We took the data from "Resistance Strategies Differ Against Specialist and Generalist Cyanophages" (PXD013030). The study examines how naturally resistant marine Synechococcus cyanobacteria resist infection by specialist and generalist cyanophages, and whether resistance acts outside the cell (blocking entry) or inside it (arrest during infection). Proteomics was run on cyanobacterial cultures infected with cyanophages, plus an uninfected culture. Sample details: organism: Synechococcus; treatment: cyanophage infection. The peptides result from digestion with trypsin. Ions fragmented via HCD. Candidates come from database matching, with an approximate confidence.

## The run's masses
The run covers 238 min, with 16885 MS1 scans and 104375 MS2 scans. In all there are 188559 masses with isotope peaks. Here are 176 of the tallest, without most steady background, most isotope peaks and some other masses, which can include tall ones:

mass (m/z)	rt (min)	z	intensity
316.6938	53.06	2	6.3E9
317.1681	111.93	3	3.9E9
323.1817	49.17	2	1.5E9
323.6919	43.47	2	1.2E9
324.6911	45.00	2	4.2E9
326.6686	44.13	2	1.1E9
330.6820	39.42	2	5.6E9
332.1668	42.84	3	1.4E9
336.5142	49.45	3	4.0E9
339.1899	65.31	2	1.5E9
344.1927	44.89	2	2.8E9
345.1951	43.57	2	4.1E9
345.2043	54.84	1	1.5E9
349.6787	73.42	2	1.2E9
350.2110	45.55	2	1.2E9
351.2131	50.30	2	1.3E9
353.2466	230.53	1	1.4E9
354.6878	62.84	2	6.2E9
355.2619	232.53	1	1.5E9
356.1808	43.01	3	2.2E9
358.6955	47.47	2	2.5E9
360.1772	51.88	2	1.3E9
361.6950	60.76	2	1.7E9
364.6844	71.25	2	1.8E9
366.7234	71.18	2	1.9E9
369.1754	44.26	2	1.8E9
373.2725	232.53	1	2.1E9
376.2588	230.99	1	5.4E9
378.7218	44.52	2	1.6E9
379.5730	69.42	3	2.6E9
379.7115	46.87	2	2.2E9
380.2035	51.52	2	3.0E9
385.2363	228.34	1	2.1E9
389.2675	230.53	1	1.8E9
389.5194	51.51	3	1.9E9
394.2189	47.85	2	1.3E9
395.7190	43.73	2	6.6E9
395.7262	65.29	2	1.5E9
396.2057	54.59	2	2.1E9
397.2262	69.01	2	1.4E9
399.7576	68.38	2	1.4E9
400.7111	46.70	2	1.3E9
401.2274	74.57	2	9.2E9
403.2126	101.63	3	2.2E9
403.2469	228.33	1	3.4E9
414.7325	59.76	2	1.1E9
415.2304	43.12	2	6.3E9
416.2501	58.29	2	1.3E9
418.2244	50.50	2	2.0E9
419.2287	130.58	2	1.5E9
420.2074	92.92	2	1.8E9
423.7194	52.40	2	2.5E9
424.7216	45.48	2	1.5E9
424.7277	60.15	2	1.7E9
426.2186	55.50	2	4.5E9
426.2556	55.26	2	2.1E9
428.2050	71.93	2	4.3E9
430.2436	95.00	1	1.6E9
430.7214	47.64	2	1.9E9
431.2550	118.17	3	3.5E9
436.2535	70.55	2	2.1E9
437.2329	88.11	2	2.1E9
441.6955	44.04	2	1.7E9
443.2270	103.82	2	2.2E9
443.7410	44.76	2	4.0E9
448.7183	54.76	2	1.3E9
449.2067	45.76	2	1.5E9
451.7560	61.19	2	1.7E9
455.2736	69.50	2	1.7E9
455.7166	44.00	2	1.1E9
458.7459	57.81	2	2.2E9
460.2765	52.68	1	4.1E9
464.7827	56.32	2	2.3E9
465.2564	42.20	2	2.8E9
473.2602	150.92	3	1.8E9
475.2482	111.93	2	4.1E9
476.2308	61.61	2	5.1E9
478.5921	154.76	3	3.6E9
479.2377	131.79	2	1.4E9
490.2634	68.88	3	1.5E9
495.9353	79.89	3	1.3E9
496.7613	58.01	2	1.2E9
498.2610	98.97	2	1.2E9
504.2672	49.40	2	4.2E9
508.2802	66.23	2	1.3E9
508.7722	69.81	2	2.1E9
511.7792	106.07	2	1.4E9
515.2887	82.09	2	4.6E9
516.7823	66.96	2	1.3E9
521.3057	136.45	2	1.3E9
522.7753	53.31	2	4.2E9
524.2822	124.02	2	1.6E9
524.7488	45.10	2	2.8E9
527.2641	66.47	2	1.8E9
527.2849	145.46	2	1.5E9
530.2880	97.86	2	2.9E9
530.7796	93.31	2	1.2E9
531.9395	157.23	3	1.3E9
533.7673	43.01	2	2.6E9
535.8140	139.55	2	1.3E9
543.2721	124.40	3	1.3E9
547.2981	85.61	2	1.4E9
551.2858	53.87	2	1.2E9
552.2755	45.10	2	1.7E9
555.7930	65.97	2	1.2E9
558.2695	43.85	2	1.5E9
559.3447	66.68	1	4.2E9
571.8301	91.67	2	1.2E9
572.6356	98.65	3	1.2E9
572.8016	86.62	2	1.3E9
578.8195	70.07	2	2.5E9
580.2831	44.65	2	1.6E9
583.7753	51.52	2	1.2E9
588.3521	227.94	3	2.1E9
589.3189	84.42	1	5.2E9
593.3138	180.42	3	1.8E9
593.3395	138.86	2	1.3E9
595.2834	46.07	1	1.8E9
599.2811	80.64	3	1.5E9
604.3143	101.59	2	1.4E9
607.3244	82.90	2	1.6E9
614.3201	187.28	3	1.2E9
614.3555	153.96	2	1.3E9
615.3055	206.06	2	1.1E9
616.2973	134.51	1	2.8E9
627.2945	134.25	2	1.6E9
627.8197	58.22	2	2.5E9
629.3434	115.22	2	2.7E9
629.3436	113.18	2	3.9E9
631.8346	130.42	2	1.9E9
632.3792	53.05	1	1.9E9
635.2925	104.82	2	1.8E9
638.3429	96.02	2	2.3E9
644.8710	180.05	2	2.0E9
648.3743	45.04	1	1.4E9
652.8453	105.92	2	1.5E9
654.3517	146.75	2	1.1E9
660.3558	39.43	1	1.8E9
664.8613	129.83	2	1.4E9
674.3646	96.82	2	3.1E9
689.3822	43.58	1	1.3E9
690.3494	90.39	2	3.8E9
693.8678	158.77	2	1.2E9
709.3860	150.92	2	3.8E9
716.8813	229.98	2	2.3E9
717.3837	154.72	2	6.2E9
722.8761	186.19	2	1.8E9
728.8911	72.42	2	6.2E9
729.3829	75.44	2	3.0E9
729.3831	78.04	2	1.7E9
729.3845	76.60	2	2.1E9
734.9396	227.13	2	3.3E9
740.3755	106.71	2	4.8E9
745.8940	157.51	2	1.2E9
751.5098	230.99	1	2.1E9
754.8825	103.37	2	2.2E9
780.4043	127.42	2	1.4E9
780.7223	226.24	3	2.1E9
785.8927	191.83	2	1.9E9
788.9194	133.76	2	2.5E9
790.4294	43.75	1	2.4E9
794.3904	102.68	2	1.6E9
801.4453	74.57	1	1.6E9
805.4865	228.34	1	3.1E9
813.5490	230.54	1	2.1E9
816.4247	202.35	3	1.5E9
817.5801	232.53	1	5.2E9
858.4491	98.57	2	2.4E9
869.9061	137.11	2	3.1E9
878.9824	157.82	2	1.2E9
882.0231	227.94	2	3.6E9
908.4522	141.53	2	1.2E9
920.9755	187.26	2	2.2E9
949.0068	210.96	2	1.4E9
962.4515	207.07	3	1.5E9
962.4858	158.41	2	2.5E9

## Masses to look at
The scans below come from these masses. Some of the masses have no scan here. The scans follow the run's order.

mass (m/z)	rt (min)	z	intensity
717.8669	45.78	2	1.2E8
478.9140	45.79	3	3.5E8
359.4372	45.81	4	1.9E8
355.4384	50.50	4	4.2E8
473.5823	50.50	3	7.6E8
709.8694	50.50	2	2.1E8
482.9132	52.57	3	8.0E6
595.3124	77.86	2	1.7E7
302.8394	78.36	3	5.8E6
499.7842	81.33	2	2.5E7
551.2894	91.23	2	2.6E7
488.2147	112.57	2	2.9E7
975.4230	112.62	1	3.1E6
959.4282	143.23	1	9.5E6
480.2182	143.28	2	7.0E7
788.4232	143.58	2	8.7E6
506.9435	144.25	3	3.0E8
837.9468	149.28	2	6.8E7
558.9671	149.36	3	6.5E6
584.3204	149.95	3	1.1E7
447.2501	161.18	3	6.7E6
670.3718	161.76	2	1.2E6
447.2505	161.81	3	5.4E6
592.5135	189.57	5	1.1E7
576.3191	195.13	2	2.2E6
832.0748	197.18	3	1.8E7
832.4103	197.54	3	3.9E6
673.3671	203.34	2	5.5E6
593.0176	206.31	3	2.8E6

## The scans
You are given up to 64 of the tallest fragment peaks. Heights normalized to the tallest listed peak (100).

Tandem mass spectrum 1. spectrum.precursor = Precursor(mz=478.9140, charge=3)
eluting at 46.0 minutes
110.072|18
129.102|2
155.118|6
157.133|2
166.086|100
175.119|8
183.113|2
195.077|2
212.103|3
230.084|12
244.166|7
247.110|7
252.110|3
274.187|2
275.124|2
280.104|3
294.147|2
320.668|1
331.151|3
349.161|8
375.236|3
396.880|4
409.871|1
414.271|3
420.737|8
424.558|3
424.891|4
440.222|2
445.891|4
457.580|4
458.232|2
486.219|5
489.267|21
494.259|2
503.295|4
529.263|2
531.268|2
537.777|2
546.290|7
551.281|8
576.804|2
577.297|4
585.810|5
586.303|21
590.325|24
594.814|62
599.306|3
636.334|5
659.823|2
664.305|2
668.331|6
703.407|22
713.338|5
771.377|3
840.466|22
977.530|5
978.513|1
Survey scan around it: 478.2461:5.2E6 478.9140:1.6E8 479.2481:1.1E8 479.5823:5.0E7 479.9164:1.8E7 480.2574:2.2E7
Peak identities:
m/z 175.119: y1+ +R
m/z 274.187: y2+ +V
m/z 375.236: y3+ +T
m/z 503.295: y4+ +Q
m/z 590.325: y5+ +S
m/z 703.407: y6+ +L
m/z 840.466: y7+ +H
m/z 420.737: y7++
m/z 977.530: y8+ +H
m/z 489.267: y8++
m/z 546.290: y9++ +N
m/z 594.814: y10++ +P
m/z 396.880: y10+++
m/z 668.331: y11++ +M[Oxidation]
m/z 445.891: y11+++
m/z 247.110: b2+ +VM[Oxidation]
m/z 537.777: y9-NH3++
m/z 585.810: y10-H2O++
m/z 586.303: y10-NH3++
m/z 636.334: y11-CH4SO++
m/z 659.823: y11-NH3++
m/z 183.113: b2-CH4SO+
m/z 531.268: b5-CH4SO+
m/z 457.580: precursor-CH4SO+++
m/z 212.103: PN internal
m/z 252.110: NH internal
m/z 275.124: HH internal
m/z 349.161: PNH internal
m/z 486.219: PNHH internal
m/z 599.306: PNHHL internal
m/z 110.072: imm H
Best hit: VM[Oxidation]PNHHLSQTVR (very high, 99%)

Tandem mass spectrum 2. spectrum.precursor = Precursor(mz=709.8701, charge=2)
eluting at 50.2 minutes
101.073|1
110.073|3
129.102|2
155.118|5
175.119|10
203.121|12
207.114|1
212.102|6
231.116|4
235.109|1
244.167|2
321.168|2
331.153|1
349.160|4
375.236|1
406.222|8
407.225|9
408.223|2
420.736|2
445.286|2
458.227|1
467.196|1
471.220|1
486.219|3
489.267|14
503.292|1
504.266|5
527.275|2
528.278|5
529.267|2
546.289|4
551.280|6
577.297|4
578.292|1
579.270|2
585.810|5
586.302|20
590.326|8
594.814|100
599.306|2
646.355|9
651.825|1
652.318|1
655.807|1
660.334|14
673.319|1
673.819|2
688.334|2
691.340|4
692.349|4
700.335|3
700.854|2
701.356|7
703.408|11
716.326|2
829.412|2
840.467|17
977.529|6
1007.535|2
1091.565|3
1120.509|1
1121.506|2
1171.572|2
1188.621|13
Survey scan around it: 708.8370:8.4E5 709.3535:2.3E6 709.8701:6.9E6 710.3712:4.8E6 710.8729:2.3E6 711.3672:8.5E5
Compared with scan 1, this peptide measures about 15.99 Da lighter. Recurring here: that scan's y5+, y6+, y7+, y7++, y8+, y8++, y9++ and y10++. Moved by the same mass, divided by the ion's charge: that scan's b2+ to 231.116, y11++ to 660.334.
Peak identities:
m/z 175.119: y1+ +R
m/z 375.236: y3+ +TV
m/z 503.292: y4+ +Q
m/z 590.326: y5+ +S
m/z 703.408: y6+ +L
m/z 840.467: y7+ +H
m/z 420.736: y7++
m/z 977.529: y8+ +H
m/z 489.267: y8++
m/z 1091.565: y9+ +N
m/z 546.289: y9++
m/z 1188.621: y10+ +P
m/z 594.814: y10++
m/z 660.334: y11++ +M
m/z 231.116: b2+ +VM
m/z 579.270: b5+ +PNH
m/z 716.326: b6+ +H
m/z 829.412: b7+ +L
m/z 585.810: y10-H2O++
m/z 586.302: y10-NH3++
m/z 651.825: y11-NH3++
m/z 203.121: a2+
m/z 688.334: a6+
m/z 701.356: precursor-NH3++
m/z 212.102: PN internal
m/z 349.160: PNH internal
m/z 486.219: PNHH internal
m/z 599.306: PNHHL internal
m/z 110.073: imm H
Best hit: VMPNHHLSQTVR (very high, 99%)

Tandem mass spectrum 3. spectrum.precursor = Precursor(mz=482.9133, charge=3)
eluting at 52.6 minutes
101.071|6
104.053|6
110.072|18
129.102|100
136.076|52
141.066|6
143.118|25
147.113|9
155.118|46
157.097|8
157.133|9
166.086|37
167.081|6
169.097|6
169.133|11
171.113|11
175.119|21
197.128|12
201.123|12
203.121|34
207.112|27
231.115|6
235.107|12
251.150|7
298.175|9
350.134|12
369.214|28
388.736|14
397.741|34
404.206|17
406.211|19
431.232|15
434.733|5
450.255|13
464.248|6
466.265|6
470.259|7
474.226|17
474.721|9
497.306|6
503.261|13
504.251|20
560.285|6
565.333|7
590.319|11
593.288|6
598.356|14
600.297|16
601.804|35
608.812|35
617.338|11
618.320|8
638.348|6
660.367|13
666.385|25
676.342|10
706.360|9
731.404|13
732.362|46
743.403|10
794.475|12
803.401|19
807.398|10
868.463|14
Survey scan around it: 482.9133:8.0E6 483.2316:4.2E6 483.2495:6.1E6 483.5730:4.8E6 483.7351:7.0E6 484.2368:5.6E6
Compared with scan 2, the neutral mass is about 27.99 Da heavier. Shared peaks include scan 2's b2+ and y1+. Shifted by that mass, divided by the ion's charge: that scan's y5+ to 618.320, y6+ to 731.404, y7+ to 868.463, y7++ to 434.733, y8++ to 503.261.
Peak identities:
m/z 175.119: y1+ +R
m/z 618.320: y5+
m/z 731.404: y6+ +L
m/z 868.463: y7+ +H
m/z 434.733: y7++
m/z 503.261: y8++ +H
m/z 560.285: y9++ +N
m/z 608.812: y10++ +P
m/z 406.211: y10+++
m/z 231.115: b2+ +VM
m/z 600.297: y10-NH3++
m/z 203.121: a2+
m/z 101.071: imm Q
m/z 104.053: imm M
m/z 110.072: imm H
Best hit: VMPNHHLS[Formyl]QTVR (low, 55%); alternatively VMPNHHLSQT[Formyl]VR (very low, 35%)

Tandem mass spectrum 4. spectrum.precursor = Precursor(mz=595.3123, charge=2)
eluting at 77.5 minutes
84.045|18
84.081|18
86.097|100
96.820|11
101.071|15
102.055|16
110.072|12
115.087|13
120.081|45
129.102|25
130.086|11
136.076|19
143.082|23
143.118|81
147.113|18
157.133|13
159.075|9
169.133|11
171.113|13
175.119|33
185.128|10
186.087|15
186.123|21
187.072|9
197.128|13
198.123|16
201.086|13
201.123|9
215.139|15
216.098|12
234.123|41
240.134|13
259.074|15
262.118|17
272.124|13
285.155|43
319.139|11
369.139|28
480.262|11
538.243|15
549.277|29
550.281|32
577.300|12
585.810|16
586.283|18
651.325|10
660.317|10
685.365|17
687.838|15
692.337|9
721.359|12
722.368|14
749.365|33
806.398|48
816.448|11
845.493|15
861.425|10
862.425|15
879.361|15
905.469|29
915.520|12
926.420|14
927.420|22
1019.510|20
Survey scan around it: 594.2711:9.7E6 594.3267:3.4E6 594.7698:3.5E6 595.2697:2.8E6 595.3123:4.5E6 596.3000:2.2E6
Peak identities:
m/z 175.119: y1+ +R
m/z 806.398: y8+
m/z 905.469: y9+ +V
m/z 1019.510: y10+ +N
m/z 171.113: b1+ +[Carbamidomethyl]-I
m/z 285.155: b2+ +N
m/z 143.118: a1+
m/z 84.045: imm E-H2O
m/z 86.097: imm L/I
m/z 102.055: imm E
Best hit: [Carbamidomethyl]-INVGSTGSIER (high, 85%)

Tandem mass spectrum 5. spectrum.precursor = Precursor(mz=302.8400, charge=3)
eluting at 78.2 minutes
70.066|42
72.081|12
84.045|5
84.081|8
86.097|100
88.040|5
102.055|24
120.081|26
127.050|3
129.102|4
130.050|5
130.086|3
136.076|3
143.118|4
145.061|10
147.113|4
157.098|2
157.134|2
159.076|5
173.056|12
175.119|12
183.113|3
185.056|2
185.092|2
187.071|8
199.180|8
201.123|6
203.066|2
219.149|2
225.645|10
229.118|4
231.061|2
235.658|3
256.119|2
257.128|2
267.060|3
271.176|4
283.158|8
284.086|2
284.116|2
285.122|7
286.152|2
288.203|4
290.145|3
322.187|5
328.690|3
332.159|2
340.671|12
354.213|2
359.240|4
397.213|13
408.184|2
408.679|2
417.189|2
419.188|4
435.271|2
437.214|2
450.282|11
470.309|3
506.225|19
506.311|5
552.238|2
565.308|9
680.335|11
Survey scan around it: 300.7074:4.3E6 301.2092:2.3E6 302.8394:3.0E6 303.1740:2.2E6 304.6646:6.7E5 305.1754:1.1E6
Peak identities:
m/z 147.113: y1+ +K
m/z 450.282: y3+ +FR
m/z 225.645: y3++
m/z 565.308: y4+ +D
m/z 283.158: y4++
m/z 680.335: y5+ +D
m/z 340.671: y5++
m/z 397.213: y6++ +L
m/z 129.102: y1-H2O+
m/z 130.086: y1-NH3+
m/z 332.159: y5-NH3++
m/z 199.180: a2+
m/z 201.123: LD-CO internal
m/z 203.066: DD-CO internal
m/z 229.118: LD internal
m/z 231.061: DD internal
m/z 84.081: imm K-NH3
m/z 86.097: imm L/I
m/z 88.040: imm D
m/z 120.081: imm F
Best hit: LLDDFRK (very high, 99%)

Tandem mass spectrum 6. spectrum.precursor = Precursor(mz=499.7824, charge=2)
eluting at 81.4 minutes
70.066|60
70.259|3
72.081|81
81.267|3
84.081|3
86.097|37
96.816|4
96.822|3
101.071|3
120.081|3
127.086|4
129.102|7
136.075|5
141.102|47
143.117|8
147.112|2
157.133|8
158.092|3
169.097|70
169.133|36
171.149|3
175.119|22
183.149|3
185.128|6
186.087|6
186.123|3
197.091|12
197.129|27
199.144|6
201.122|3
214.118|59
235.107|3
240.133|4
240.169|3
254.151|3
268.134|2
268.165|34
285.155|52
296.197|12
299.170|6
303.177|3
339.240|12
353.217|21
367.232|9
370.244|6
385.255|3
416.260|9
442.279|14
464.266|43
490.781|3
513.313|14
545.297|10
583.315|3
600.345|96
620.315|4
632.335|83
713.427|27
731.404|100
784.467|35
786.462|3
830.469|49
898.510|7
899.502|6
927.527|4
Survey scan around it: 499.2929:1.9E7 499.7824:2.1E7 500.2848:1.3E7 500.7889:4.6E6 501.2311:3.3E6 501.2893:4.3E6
Peak identities:
m/z 175.119: y1+ +R
m/z 303.177: y2+ +Q
m/z 416.260: y3+ +L
m/z 632.335: y5+ +SE
m/z 731.404: y6+ +V
m/z 830.469: y7+ +V
m/z 927.527: y8+ +P
m/z 464.266: y8++
m/z 169.097: b2+ +AP
m/z 268.165: b3+ +V
m/z 367.232: b4+ +V
m/z 158.092: y1-NH3+
m/z 141.102: a2+
m/z 240.169: a3+
m/z 339.240: a4+
m/z 490.781: precursor-H2O++
m/z 169.133: PV-CO internal
m/z 171.149: VV-CO internal
m/z 197.129: PV internal
m/z 199.144: VV internal
m/z 296.197: PVV internal
m/z 70.066: imm P
m/z 72.081: imm V
m/z 86.097: imm L/I
m/z 101.071: imm Q
Best hit: APVVSELQR (very high, 99%)

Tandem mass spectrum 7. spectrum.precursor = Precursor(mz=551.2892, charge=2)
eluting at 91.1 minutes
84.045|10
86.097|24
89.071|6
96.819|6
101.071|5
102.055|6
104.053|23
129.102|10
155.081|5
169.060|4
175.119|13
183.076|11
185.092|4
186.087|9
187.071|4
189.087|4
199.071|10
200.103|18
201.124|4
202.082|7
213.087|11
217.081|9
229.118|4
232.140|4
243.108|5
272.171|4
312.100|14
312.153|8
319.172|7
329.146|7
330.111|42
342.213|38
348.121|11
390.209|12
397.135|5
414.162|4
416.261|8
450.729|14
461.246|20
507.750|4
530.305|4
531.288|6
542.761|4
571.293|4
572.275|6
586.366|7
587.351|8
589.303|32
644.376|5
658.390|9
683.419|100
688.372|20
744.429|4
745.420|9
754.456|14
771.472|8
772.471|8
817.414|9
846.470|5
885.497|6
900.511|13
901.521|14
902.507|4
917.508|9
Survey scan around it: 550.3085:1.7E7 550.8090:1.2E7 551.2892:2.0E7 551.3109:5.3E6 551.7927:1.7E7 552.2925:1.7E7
Peak identities:
m/z 175.119: y1+ +R
m/z 416.261: y3+ +IQ
m/z 586.366: y5+ +GI
m/z 683.419: y6+ +P
m/z 342.213: y6++
m/z 754.456: y7+ +A
m/z 885.497: y8+ +M
m/z 217.081: b2+ +ES
m/z 348.121: b3+ +M
m/z 199.071: b2-H2O+
m/z 330.111: b3-H2O+
m/z 102.055: a1+
m/z 189.087: a2+
m/z 155.081: PG internal
m/z 84.045: imm E-H2O
m/z 86.097: imm L/I
m/z 101.071: imm Q
m/z 104.053: imm M
Best hit: ESMAPGIIQR (very high, 99%)

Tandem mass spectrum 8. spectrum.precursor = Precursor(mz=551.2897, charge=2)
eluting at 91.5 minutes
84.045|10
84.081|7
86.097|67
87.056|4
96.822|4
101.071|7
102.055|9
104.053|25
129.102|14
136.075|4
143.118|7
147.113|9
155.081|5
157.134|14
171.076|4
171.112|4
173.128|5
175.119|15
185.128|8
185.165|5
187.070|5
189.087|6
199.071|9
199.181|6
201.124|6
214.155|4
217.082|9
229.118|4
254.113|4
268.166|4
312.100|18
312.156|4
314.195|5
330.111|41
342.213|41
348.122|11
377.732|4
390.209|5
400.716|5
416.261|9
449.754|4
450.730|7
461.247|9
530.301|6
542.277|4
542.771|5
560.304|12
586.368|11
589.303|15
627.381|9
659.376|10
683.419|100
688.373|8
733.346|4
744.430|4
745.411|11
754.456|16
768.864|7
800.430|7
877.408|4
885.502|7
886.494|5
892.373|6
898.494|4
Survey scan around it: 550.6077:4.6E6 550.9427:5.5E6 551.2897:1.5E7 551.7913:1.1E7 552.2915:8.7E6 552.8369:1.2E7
The same precursor as scan 7 and at about the same time. The peaks in common include scan 7's b3+, y1+, y3+, y5+, y6+, y6++, y7+ and y8+.
Peak identities:
m/z 175.119: y1+ +R
m/z 416.261: y3+ +IQ
m/z 586.368: y5+ +GI
m/z 683.419: y6+ +P
m/z 342.213: y6++
m/z 754.456: y7+ +A
m/z 377.732: y7++
m/z 885.502: y8+ +M
m/z 217.082: b2+ +ES
m/z 348.122: b3+ +M
m/z 199.071: b2-H2O+
m/z 330.111: b3-H2O+
m/z 102.055: a1+
m/z 189.087: a2+
m/z 542.771: precursor-NH3++
m/z 143.118: GI-CO internal
m/z 155.081: PG internal
m/z 171.112: GI internal
m/z 268.166: PGI internal
m/z 84.045: imm E-H2O
m/z 86.097: imm L/I
m/z 101.071: imm Q
m/z 104.053: imm M
Best hit: ESMAPGIIQR (very high, 99%)

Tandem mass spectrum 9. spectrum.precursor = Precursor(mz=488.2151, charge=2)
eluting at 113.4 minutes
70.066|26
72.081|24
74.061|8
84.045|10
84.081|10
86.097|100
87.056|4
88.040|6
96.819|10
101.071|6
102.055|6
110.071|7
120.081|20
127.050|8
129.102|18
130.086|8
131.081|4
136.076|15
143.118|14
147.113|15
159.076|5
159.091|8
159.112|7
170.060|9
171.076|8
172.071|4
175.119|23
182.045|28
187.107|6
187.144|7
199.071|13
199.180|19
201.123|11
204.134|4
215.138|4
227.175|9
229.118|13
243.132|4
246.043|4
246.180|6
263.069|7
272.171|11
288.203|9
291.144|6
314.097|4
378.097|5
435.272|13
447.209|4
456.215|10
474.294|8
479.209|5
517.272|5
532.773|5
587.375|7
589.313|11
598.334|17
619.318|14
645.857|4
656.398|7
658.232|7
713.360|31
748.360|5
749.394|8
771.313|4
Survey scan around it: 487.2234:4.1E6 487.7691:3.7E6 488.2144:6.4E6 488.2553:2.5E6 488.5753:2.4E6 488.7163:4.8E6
Peak identities:
m/z 175.119: y1+ +R
m/z 288.203: y2+ +L
m/z 435.272: y3+ +F
m/z 598.334: y4+ +Y
m/z 713.360: y5+ +D
m/z 263.069: b2+ +DM[Oxidation]
m/z 378.097: b3+ +D
m/z 199.071: b2-CH4SO+
m/z 314.097: b3-CH4SO+
m/z 88.040: a1+
m/z 456.215: precursor-CH4SO++
m/z 479.209: precursor-H2O++
m/z 86.097: imm L/I
m/z 120.081: imm F
m/z 136.076: imm Y
Best hit: DM[Oxidation]DYFLR (very high, 99%)

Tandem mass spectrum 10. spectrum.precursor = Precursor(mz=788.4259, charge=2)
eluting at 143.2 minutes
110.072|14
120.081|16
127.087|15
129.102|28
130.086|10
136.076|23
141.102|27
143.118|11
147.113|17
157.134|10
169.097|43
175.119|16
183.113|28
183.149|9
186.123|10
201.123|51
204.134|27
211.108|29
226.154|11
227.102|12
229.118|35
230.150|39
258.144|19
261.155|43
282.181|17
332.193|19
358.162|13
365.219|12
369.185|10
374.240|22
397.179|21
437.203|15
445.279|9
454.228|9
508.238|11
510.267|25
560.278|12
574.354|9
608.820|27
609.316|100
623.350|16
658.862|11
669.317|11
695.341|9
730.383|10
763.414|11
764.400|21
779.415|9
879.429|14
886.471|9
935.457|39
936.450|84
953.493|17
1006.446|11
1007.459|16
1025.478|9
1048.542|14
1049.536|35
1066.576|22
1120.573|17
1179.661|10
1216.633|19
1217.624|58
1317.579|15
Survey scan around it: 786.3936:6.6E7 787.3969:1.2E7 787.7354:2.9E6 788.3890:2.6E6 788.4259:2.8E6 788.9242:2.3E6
Peak identities: no ion series assigned
Best hit: no peptide assigned

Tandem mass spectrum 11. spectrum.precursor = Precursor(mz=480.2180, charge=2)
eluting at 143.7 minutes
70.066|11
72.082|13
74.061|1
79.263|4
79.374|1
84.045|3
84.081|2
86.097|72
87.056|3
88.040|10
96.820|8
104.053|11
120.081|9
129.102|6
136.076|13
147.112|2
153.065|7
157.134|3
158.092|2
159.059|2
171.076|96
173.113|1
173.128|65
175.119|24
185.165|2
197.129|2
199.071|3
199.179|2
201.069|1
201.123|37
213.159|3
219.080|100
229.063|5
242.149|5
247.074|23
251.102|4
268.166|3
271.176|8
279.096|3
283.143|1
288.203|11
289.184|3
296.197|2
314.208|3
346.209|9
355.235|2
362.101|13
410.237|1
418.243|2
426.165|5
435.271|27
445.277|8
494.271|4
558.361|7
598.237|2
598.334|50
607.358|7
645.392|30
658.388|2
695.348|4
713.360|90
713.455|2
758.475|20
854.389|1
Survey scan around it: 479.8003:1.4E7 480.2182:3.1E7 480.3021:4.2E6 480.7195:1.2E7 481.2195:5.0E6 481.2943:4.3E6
Relative to scan 9, the neutral mass is about 15.99 Da lighter. Recurring here: that scan's y1+, y2+, y3+, y4+ and y5+. Moved by the same mass: scan 9's b2+ to 247.074, b3+ to 362.101.
Peak identities:
m/z 175.119: y1+ +R
m/z 288.203: y2+ +L
m/z 435.271: y3+ +F
m/z 598.334: y4+ +Y
m/z 713.360: y5+ +D
m/z 247.074: b2+ +DM
m/z 362.101: b3+ +D
m/z 158.092: y1-NH3+
m/z 271.176: y2-NH3+
m/z 418.243: y3-NH3+
m/z 695.348: y5-H2O+
m/z 229.063: b2-H2O+
m/z 88.040: a1+
m/z 219.080: a2+
m/z 251.102: DY-CO internal
m/z 279.096: DY internal
m/z 426.165: DYF internal
m/z 86.097: imm L/I
m/z 104.053: imm M
m/z 120.081: imm F
m/z 136.076: imm Y
Best hit: DMDYFLR (very high, 99%)
Likely co-fragmented peptide: SLISLVGAAK/2 at m/z 479.80, with y1+ 147.112, b2+ 201.123, b3+ 314.208, y4+ 346.209, y5+ 445.277, y6+ 558.361, y7+ 645.392, y8+ 758.475

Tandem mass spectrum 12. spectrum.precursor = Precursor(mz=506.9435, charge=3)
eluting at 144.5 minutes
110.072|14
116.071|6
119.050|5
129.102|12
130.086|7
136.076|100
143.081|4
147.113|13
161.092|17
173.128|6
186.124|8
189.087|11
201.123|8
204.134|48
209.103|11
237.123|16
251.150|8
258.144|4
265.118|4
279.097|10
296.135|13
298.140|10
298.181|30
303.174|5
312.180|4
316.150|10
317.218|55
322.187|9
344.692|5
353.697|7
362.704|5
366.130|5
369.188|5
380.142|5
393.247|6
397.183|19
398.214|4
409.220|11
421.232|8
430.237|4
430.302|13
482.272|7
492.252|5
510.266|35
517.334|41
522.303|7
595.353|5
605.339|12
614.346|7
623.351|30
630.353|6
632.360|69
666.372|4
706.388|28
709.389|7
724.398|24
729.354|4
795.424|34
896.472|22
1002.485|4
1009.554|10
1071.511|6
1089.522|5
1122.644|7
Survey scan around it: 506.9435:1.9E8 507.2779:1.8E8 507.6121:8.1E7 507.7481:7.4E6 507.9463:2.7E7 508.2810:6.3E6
Peak identities:
m/z 147.113: y1+ +K
m/z 204.134: y2+ +G
m/z 317.218: y3+ +L
m/z 430.302: y4+ +I
m/z 517.334: y5+ +S
m/z 632.360: y6+ +D
m/z 795.424: y7+ +Y
m/z 398.214: y7++
m/z 896.472: y8+ +T
m/z 1009.554: y9+ +L
m/z 1122.644: y10+ +L
m/z 630.353: y11++ +H
m/z 709.389: y13++ +SA
m/z 189.087: b2+ +TS
m/z 397.183: b4+ +AH
m/z 510.266: b5+ +L
m/z 623.351: b6+ +L
m/z 312.180: b6++
m/z 724.398: b7+ +T
m/z 362.704: b7++
m/z 1002.485: b9+ +YD
m/z 1089.522: b10+ +S
m/z 129.102: y1-H2O+
m/z 130.086: y1-NH3+
m/z 186.124: y2-H2O+
m/z 614.346: y6-H2O+
m/z 492.252: b5-H2O+
m/z 605.339: b6-H2O+
m/z 303.174: b6-H2O++
m/z 706.388: b7-H2O+
m/z 353.697: b7-H2O++
m/z 1071.511: b10-H2O+
m/z 161.092: a2+
m/z 369.188: a4+
m/z 482.272: a5+
m/z 595.353: a6+
m/z 173.128: SI-CO internal
m/z 201.123: SI internal
m/z 209.103: AH internal
m/z 237.123: TY-CO internal
m/z 251.150: HL internal
m/z 265.118: TY internal
m/z 279.097: YD internal
m/z 296.135: SAH internal
m/z 298.140: DSI-H2O internal
m/z 316.150: DSI internal
m/z 322.187: AHL internal
m/z 366.130: YDS internal
m/z 380.142: TYD internal
m/z 409.220: SAHL internal
m/z 110.072: imm H
m/z 136.076: imm Y
Best hit: TSAHLLTYDSILGK (very high, 99%)

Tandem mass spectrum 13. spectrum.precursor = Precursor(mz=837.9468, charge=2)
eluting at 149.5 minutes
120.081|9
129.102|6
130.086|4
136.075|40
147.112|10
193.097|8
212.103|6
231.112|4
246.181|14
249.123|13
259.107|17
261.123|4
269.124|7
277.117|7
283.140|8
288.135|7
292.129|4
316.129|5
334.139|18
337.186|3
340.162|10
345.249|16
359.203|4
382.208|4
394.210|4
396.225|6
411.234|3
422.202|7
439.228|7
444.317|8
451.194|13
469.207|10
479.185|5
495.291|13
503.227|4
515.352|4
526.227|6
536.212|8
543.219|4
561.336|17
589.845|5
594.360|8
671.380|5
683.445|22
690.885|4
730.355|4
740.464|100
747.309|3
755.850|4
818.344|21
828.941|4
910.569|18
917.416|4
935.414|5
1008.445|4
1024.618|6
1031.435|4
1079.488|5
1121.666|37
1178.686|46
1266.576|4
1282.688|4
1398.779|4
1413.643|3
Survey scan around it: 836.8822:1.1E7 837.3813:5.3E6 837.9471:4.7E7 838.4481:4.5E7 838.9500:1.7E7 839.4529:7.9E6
Peak identities:
m/z 147.112: y1+ +K
m/z 246.181: y2+ +V
m/z 345.249: y3+ +V
m/z 444.317: y4+ +V
m/z 515.352: y5+ +A
m/z 683.445: y7+ +PA
m/z 740.464: y8+ +G
m/z 910.569: y10+ +AV
m/z 1024.618: y11+ +N
m/z 1121.666: y12+ +P
m/z 561.336: y12++
m/z 1178.686: y13+ +G
m/z 589.845: y13++
m/z 671.380: y14++ +Y
m/z 1398.779: y15+ +G
m/z 277.117: b2+ +EF
m/z 334.139: b3+ +G
m/z 129.102: y1-H2O+
m/z 130.086: y1-NH3+
m/z 259.107: b2-H2O+
m/z 316.129: b3-H2O+
m/z 536.212: b5-H2O+
m/z 747.309: b7-H2O+
m/z 818.344: b8-H2O+
m/z 917.416: b9-H2O+
m/z 249.123: a2+
m/z 828.941: precursor-H2O++
m/z 212.103: PN internal
m/z 269.124: GPN internal
m/z 283.140: PNA internal
m/z 340.162: GPNA internal
m/z 382.208: PNAV internal
m/z 439.228: PNAVG internal
m/z 120.081: imm F
m/z 136.075: imm Y
Best hit: EFGYGPNAVGPAAVVVK (very high, 99%)

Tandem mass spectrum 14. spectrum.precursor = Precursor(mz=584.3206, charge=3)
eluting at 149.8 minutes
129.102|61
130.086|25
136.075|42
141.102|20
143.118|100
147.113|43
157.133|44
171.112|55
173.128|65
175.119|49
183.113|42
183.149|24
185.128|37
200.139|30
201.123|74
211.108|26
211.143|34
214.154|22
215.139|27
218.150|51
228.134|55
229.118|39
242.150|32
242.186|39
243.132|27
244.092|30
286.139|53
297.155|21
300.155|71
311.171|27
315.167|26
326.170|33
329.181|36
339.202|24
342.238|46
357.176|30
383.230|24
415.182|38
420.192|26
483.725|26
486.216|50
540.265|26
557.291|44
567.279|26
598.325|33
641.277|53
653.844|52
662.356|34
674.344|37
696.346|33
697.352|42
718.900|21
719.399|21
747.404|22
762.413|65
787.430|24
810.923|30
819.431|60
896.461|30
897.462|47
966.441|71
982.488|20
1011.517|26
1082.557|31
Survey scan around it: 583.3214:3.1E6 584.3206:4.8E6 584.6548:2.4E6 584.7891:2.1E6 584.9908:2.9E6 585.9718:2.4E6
Peak identities:
m/z 147.113: y1+ +K
m/z 218.150: y2+ +A
m/z 674.344: y7+
m/z 787.430: y8+ +L
m/z 1011.517: y10+ +SH
m/z 1082.557: y11+ +A
m/z 598.325: y12++ +L
m/z 662.356: y13++ +Q
m/z 718.900: y14++ +L
m/z 762.413: y15++ +S
m/z 819.431: y16++ +N
m/z 228.134: b2+ +IN
m/z 315.167: b3+ +S
m/z 129.102: y1-H2O+
m/z 130.086: y1-NH3+
m/z 201.123: y2-NH3+
m/z 653.844: y13-NH3++
m/z 810.923: y16-NH3++
m/z 211.108: b2-NH3+
m/z 297.155: b3-H2O+
m/z 200.139: a2+
m/z 244.092: GDA internal
m/z 311.171: SLQ-H2O internal
m/z 329.181: SLQ internal
m/z 719.399: y14++ isotope
Best hit: INSLQLASHLANVGDAK (very high, 99%)

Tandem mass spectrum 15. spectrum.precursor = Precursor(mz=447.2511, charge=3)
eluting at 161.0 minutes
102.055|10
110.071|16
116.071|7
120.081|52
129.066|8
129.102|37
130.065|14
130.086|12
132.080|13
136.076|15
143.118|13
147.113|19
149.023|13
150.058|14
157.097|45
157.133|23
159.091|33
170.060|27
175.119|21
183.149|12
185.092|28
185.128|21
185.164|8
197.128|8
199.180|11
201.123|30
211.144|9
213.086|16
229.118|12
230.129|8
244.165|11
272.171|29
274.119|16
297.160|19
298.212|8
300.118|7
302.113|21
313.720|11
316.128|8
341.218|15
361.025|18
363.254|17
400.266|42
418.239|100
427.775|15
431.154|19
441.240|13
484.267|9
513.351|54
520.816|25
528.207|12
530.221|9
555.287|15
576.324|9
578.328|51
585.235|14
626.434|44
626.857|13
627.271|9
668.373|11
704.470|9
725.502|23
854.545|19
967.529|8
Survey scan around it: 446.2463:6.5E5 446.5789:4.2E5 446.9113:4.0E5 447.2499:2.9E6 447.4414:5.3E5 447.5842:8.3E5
Peak identities:
m/z 175.119: y1+ +R
m/z 272.171: y2+ +P
m/z 400.266: y3+ +K
m/z 513.351: y4+ +I
m/z 626.434: y5+ +L
m/z 313.720: y5++
m/z 725.502: y6+ +V
m/z 363.254: y6++
m/z 854.545: y7+ +E
m/z 427.775: y7++
m/z 520.816: y8++ +W
m/z 578.328: y9++ +D
m/z 626.857: y10++ +P
m/z 418.239: y10+++
m/z 185.092: b2+ +SP
m/z 300.118: b3+ +D
m/z 157.097: a2+
m/z 431.154: DWE internal
m/z 528.207: PDWE internal
m/z 530.221: DWEV internal
m/z 102.055: imm E
m/z 159.091: imm W
Best hit: SPDWEVLIKPR (very high, 99%)

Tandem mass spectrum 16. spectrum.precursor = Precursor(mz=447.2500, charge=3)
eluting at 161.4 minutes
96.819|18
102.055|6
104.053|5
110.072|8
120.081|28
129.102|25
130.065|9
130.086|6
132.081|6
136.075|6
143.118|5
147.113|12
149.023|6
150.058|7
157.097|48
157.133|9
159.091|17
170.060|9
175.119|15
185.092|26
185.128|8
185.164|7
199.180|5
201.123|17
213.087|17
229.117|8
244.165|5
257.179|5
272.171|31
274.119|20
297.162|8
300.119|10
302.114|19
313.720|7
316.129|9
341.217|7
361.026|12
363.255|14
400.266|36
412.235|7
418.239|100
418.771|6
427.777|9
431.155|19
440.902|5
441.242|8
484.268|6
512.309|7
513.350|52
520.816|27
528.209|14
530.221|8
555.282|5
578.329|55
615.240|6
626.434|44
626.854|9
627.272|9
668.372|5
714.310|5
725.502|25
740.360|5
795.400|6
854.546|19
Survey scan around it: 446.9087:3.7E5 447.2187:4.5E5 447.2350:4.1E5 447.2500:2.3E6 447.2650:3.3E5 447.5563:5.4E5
The same precursor as scan 15 and at about the same time. Recurring here: that scan's y6+, y6++, y7+, y7++, y8++, y9++, y10++ and y10+++.
Peak identities:
m/z 175.119: y1+ +R
m/z 272.171: y2+ +P
m/z 400.266: y3+ +K
m/z 513.350: y4+ +I
m/z 257.179: y4++
m/z 626.434: y5+ +L
m/z 313.720: y5++
m/z 725.502: y6+ +V
m/z 363.255: y6++
m/z 854.546: y7+ +E
m/z 427.777: y7++
m/z 520.816: y8++ +W
m/z 578.329: y9++ +D
m/z 626.854: y10++ +P
m/z 418.239: y10+++
m/z 185.092: b2+ +SP
m/z 300.119: b3+ +D
m/z 615.240: b5+ +WE
m/z 714.310: b6+ +V
m/z 418.771: y7-H2O++
m/z 157.097: a2+
m/z 441.242: precursor-H2O+++
m/z 201.123: EV-CO internal
m/z 213.087: PD internal
m/z 229.117: EV internal
m/z 274.119: DW-CO internal
m/z 302.114: DW internal
m/z 316.129: WE internal
m/z 431.155: DWE internal
m/z 528.209: PDWE internal
m/z 530.221: DWEV internal
m/z 740.360: PDWEVL internal
m/z 102.055: imm E
m/z 159.091: imm W
Best hit: SPDWEVLIKPR (very high, 99%)

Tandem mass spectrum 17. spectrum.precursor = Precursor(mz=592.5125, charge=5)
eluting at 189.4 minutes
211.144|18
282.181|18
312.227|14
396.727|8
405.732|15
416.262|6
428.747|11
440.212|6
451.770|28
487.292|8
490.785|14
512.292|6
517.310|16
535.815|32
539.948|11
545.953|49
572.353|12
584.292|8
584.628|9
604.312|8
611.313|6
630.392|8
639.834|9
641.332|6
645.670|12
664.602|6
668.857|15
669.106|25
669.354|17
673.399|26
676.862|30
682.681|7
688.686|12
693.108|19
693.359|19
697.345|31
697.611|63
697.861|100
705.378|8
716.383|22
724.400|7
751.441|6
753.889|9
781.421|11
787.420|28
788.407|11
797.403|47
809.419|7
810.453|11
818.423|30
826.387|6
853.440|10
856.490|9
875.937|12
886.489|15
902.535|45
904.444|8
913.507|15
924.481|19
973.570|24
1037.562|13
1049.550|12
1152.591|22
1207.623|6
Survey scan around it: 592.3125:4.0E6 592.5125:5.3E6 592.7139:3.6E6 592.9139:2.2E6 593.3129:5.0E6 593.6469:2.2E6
Peak identities:
m/z 572.353: y5+
m/z 673.399: y6+ +T
m/z 810.453: y7+ +H
m/z 405.732: y7++
m/z 490.785: y9++ +GL
m/z 641.332: y12++ +DAD
m/z 705.378: y13++ +K
m/z 818.423: y15++ +PE
m/z 545.953: y15+++
m/z 875.937: y16++ +D
m/z 584.292: y16+++
m/z 645.670: y18+++ +AI
m/z 688.686: y19+++ +E
m/z 781.421: b7+
m/z 396.727: y7-H2O++
m/z 809.419: y15-H2O++
m/z 584.628: y16+++ isotope
Best hit: GLDERPLLEAIDPEKDADGLHTLNLGR picked at isotope +1 (high, 90%)

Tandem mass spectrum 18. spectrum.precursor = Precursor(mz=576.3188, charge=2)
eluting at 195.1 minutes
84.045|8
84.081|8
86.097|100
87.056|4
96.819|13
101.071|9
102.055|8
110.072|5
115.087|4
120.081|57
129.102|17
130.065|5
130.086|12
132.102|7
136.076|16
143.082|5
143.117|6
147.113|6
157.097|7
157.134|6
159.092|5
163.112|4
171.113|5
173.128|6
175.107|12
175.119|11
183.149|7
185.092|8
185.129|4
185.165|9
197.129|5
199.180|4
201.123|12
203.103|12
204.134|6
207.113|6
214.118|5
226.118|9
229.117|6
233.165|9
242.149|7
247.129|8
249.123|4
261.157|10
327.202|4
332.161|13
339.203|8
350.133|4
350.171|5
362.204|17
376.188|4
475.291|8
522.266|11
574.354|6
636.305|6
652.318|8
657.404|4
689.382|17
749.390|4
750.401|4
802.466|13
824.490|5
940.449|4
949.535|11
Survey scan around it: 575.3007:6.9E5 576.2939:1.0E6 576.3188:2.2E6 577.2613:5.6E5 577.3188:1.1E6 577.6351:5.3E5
Peak identities: no ion series assigned
Best hit: not identified

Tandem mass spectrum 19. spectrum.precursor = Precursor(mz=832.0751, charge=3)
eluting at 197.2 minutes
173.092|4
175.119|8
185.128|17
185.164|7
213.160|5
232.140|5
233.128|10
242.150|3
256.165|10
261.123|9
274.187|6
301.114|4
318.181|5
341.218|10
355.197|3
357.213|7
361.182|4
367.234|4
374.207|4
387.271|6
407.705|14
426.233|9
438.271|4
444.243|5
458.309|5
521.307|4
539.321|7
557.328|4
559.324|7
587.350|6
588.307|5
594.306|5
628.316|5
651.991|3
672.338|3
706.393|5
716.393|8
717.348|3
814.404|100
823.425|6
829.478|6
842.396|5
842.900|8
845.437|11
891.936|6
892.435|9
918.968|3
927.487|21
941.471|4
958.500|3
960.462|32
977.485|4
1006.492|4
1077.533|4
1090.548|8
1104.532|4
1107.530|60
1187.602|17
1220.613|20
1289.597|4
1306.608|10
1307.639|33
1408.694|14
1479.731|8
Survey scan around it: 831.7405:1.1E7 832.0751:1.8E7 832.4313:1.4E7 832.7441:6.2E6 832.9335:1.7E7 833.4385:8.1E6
Peak identities:
m/z 175.119: y1+ +R
m/z 232.140: y2+ +G
m/z 361.182: y3+ +E
m/z 588.307: y5+ +NI
m/z 717.348: y6+ +E
m/z 814.404: y7+ +P
m/z 407.705: y7++
m/z 927.487: y8+ +L
m/z 1090.548: y9+ +Y
m/z 1187.602: y10+ +P
m/z 594.306: y10++
m/z 213.160: b2+ +VL
m/z 341.218: b3+ +Q
m/z 559.324: b5+ +FA
m/z 706.393: b6+ +F
m/z 1006.492: b9+ +DGQ
m/z 1077.533: b10+ +A
m/z 1306.608: b12+ +DN
m/z 185.164: a2+
m/z 301.114: DGQ internal
m/z 374.207: PYL internal
Best hit: VLQFAFDGQADNPYLPENIEGR picked at isotope +1 (very high, 99%)

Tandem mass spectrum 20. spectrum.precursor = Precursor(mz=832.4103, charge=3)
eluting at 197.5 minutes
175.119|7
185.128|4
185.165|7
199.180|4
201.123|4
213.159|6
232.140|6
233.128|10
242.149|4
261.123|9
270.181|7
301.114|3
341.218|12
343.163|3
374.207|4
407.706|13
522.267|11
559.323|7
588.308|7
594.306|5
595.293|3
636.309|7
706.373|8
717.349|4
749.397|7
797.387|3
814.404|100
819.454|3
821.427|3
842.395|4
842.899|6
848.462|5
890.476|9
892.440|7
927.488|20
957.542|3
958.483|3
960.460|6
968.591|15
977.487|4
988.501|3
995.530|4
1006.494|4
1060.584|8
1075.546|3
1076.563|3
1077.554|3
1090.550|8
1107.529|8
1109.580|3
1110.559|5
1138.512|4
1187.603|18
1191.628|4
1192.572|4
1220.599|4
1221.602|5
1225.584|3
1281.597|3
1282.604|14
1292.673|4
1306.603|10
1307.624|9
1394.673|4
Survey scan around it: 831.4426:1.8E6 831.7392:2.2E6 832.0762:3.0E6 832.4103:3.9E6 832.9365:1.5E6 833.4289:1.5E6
Peak identities:
m/z 175.119: y1+ +R
m/z 232.140: y2+ +G
m/z 588.308: y5+ +NIE
m/z 717.349: y6+ +E
m/z 814.404: y7+ +P
m/z 407.706: y7++
m/z 927.488: y8+ +L
m/z 1090.550: y9+ +Y
m/z 1187.603: y10+ +P
m/z 594.306: y10++
m/z 213.159: b2+ +VL
m/z 341.218: b3+ +Q
m/z 559.323: b5+ +FA
m/z 1006.494: b9+
m/z 1192.572: b11+ +AD
m/z 1306.603: b12+ +N
m/z 185.165: a2+
m/z 233.128: PY-CO internal
m/z 242.149: LQ internal
m/z 261.123: PY internal
m/z 301.114: DGQ internal
m/z 374.207: PYL internal
Best hit: VLQFAFDGQADNPYLPENIEGR picked at isotope +2 (very high, 99%)

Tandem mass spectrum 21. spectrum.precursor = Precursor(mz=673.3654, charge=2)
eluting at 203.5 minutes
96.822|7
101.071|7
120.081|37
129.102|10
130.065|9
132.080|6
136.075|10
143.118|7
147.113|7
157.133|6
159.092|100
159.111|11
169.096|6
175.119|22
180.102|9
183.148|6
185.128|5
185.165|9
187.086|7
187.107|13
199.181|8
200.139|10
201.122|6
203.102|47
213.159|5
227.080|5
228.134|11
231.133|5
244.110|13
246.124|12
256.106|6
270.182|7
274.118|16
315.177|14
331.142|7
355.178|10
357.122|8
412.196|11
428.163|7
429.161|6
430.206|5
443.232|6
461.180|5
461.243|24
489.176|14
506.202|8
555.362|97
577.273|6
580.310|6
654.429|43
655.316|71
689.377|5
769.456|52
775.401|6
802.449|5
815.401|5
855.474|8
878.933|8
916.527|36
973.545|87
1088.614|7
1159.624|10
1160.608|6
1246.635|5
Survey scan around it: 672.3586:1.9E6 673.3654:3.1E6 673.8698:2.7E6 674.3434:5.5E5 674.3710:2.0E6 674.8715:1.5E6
Peak identities:
m/z 175.119: y1+ +R
m/z 555.362: y5+
m/z 654.429: y6+ +V
m/z 769.456: y7+ +D
m/z 916.527: y8+ +F
m/z 973.545: y9+ +G
m/z 1159.624: y10+ +W
m/z 580.310: y10++
m/z 1246.635: y11+ +S
m/z 187.107: b2+ +VS
m/z 430.206: b4+ +WG
m/z 577.273: b5+ +F
m/z 169.096: b2-H2O+
m/z 355.178: b3-H2O+
m/z 412.196: b4-H2O+
m/z 159.111: a2+
m/z 157.133: AL-CO internal
m/z 185.128: AL internal
m/z 185.165: LV-CO internal
m/z 213.159: LV internal
m/z 244.110: WG internal
m/z 246.124: SW-CO internal
m/z 256.106: SW-H2O internal
m/z 274.118: SW internal
m/z 331.142: SWG internal
m/z 506.202: WGFD internal
m/z 120.081: imm F
m/z 159.092: imm W
Best hit: VSWGFDVPALVR (very high, 99%)

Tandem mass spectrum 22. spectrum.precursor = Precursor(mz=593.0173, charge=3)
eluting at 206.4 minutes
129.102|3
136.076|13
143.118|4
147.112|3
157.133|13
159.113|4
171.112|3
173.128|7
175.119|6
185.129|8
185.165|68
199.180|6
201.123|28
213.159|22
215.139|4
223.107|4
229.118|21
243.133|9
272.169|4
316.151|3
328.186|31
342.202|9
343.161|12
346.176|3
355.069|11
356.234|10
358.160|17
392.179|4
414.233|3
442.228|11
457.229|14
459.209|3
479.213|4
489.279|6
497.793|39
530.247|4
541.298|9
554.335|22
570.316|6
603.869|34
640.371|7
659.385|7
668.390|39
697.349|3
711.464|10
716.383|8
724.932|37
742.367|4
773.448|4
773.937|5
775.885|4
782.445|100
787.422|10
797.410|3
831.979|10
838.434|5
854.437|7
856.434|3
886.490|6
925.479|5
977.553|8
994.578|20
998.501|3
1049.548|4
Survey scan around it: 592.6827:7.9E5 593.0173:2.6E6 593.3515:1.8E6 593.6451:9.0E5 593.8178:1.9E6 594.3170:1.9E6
Peak identities:
m/z 175.119: y1+ +R
m/z 272.169: y2+ +P
m/z 711.464: y6+
m/z 356.234: y6++
m/z 994.578: y9+ +PAD
m/z 497.793: y9++
m/z 554.335: y10++ +I
m/z 603.869: y11++ +V
m/z 668.390: y12++ +E
m/z 724.932: y13++ +L
m/z 782.445: y14++ +D
m/z 831.979: y15++ +V
m/z 213.159: b2+ +LV
m/z 328.186: b3+ +D
m/z 570.316: b5+ +LE
m/z 977.553: y9-NH3+
m/z 489.279: y9-NH3++
m/z 659.385: y12-H2O++
m/z 773.937: y14-NH3++
m/z 185.165: a2+
m/z 143.118: LG-CO internal
m/z 171.112: LG internal
m/z 201.123: DL-CO internal
m/z 215.139: LE-CO internal
m/z 229.118: DL internal
m/z 243.133: LE internal
m/z 342.202: LEV internal
m/z 358.160: DLE internal
m/z 457.229: VDLE internal
Best hit: LVDLEVIPADLLGRPR picked at isotope +1 (very high, 99%)

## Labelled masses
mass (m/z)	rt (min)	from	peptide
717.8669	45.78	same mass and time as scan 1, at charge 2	VM[Oxidation]PNHHLSQTVR
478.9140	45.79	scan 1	VM[Oxidation]PNHHLSQTVR
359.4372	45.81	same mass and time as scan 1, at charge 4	VM[Oxidation]PNHHLSQTVR
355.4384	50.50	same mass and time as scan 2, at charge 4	VMPNHHLSQTVR
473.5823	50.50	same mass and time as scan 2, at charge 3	VMPNHHLSQTVR
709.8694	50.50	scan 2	VMPNHHLSQTVR
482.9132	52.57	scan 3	VMPNHHLS[Formyl]QTVR (site uncertain)
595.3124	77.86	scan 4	[Carbamidomethyl]-INVGSTGSIER
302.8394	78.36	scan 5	LLDDFRK
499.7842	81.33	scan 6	APVVSELQR
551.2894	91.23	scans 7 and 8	ESMAPGIIQR
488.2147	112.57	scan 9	DM[Oxidation]DYFLR
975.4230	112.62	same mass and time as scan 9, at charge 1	DM[Oxidation]DYFLR
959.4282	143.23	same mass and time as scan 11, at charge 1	DMDYFLR
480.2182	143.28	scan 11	DMDYFLR
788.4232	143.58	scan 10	no label
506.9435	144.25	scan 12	TSAHLLTYDSILGK
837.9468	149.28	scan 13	EFGYGPNAVGPAAVVVK
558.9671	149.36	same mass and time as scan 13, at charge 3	EFGYGPNAVGPAAVVVK
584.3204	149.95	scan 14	INSLQLASHLANVGDAK
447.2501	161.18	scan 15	SPDWEVLIKPR
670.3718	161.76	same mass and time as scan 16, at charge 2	SPDWEVLIKPR
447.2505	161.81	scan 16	SPDWEVLIKPR
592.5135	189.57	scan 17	GLDERPLLEAIDPEKDADGLHTLNLGR picked at isotope +1
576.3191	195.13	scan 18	no label
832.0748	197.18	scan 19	VLQFAFDGQADNPYLPENIEGR picked at isotope +1
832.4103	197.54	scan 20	VLQFAFDGQADNPYLPENIEGR picked at isotope +2
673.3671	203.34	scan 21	VSWGFDVPALVR
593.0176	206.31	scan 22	LVDLEVIPADLLGRPR picked at isotope +1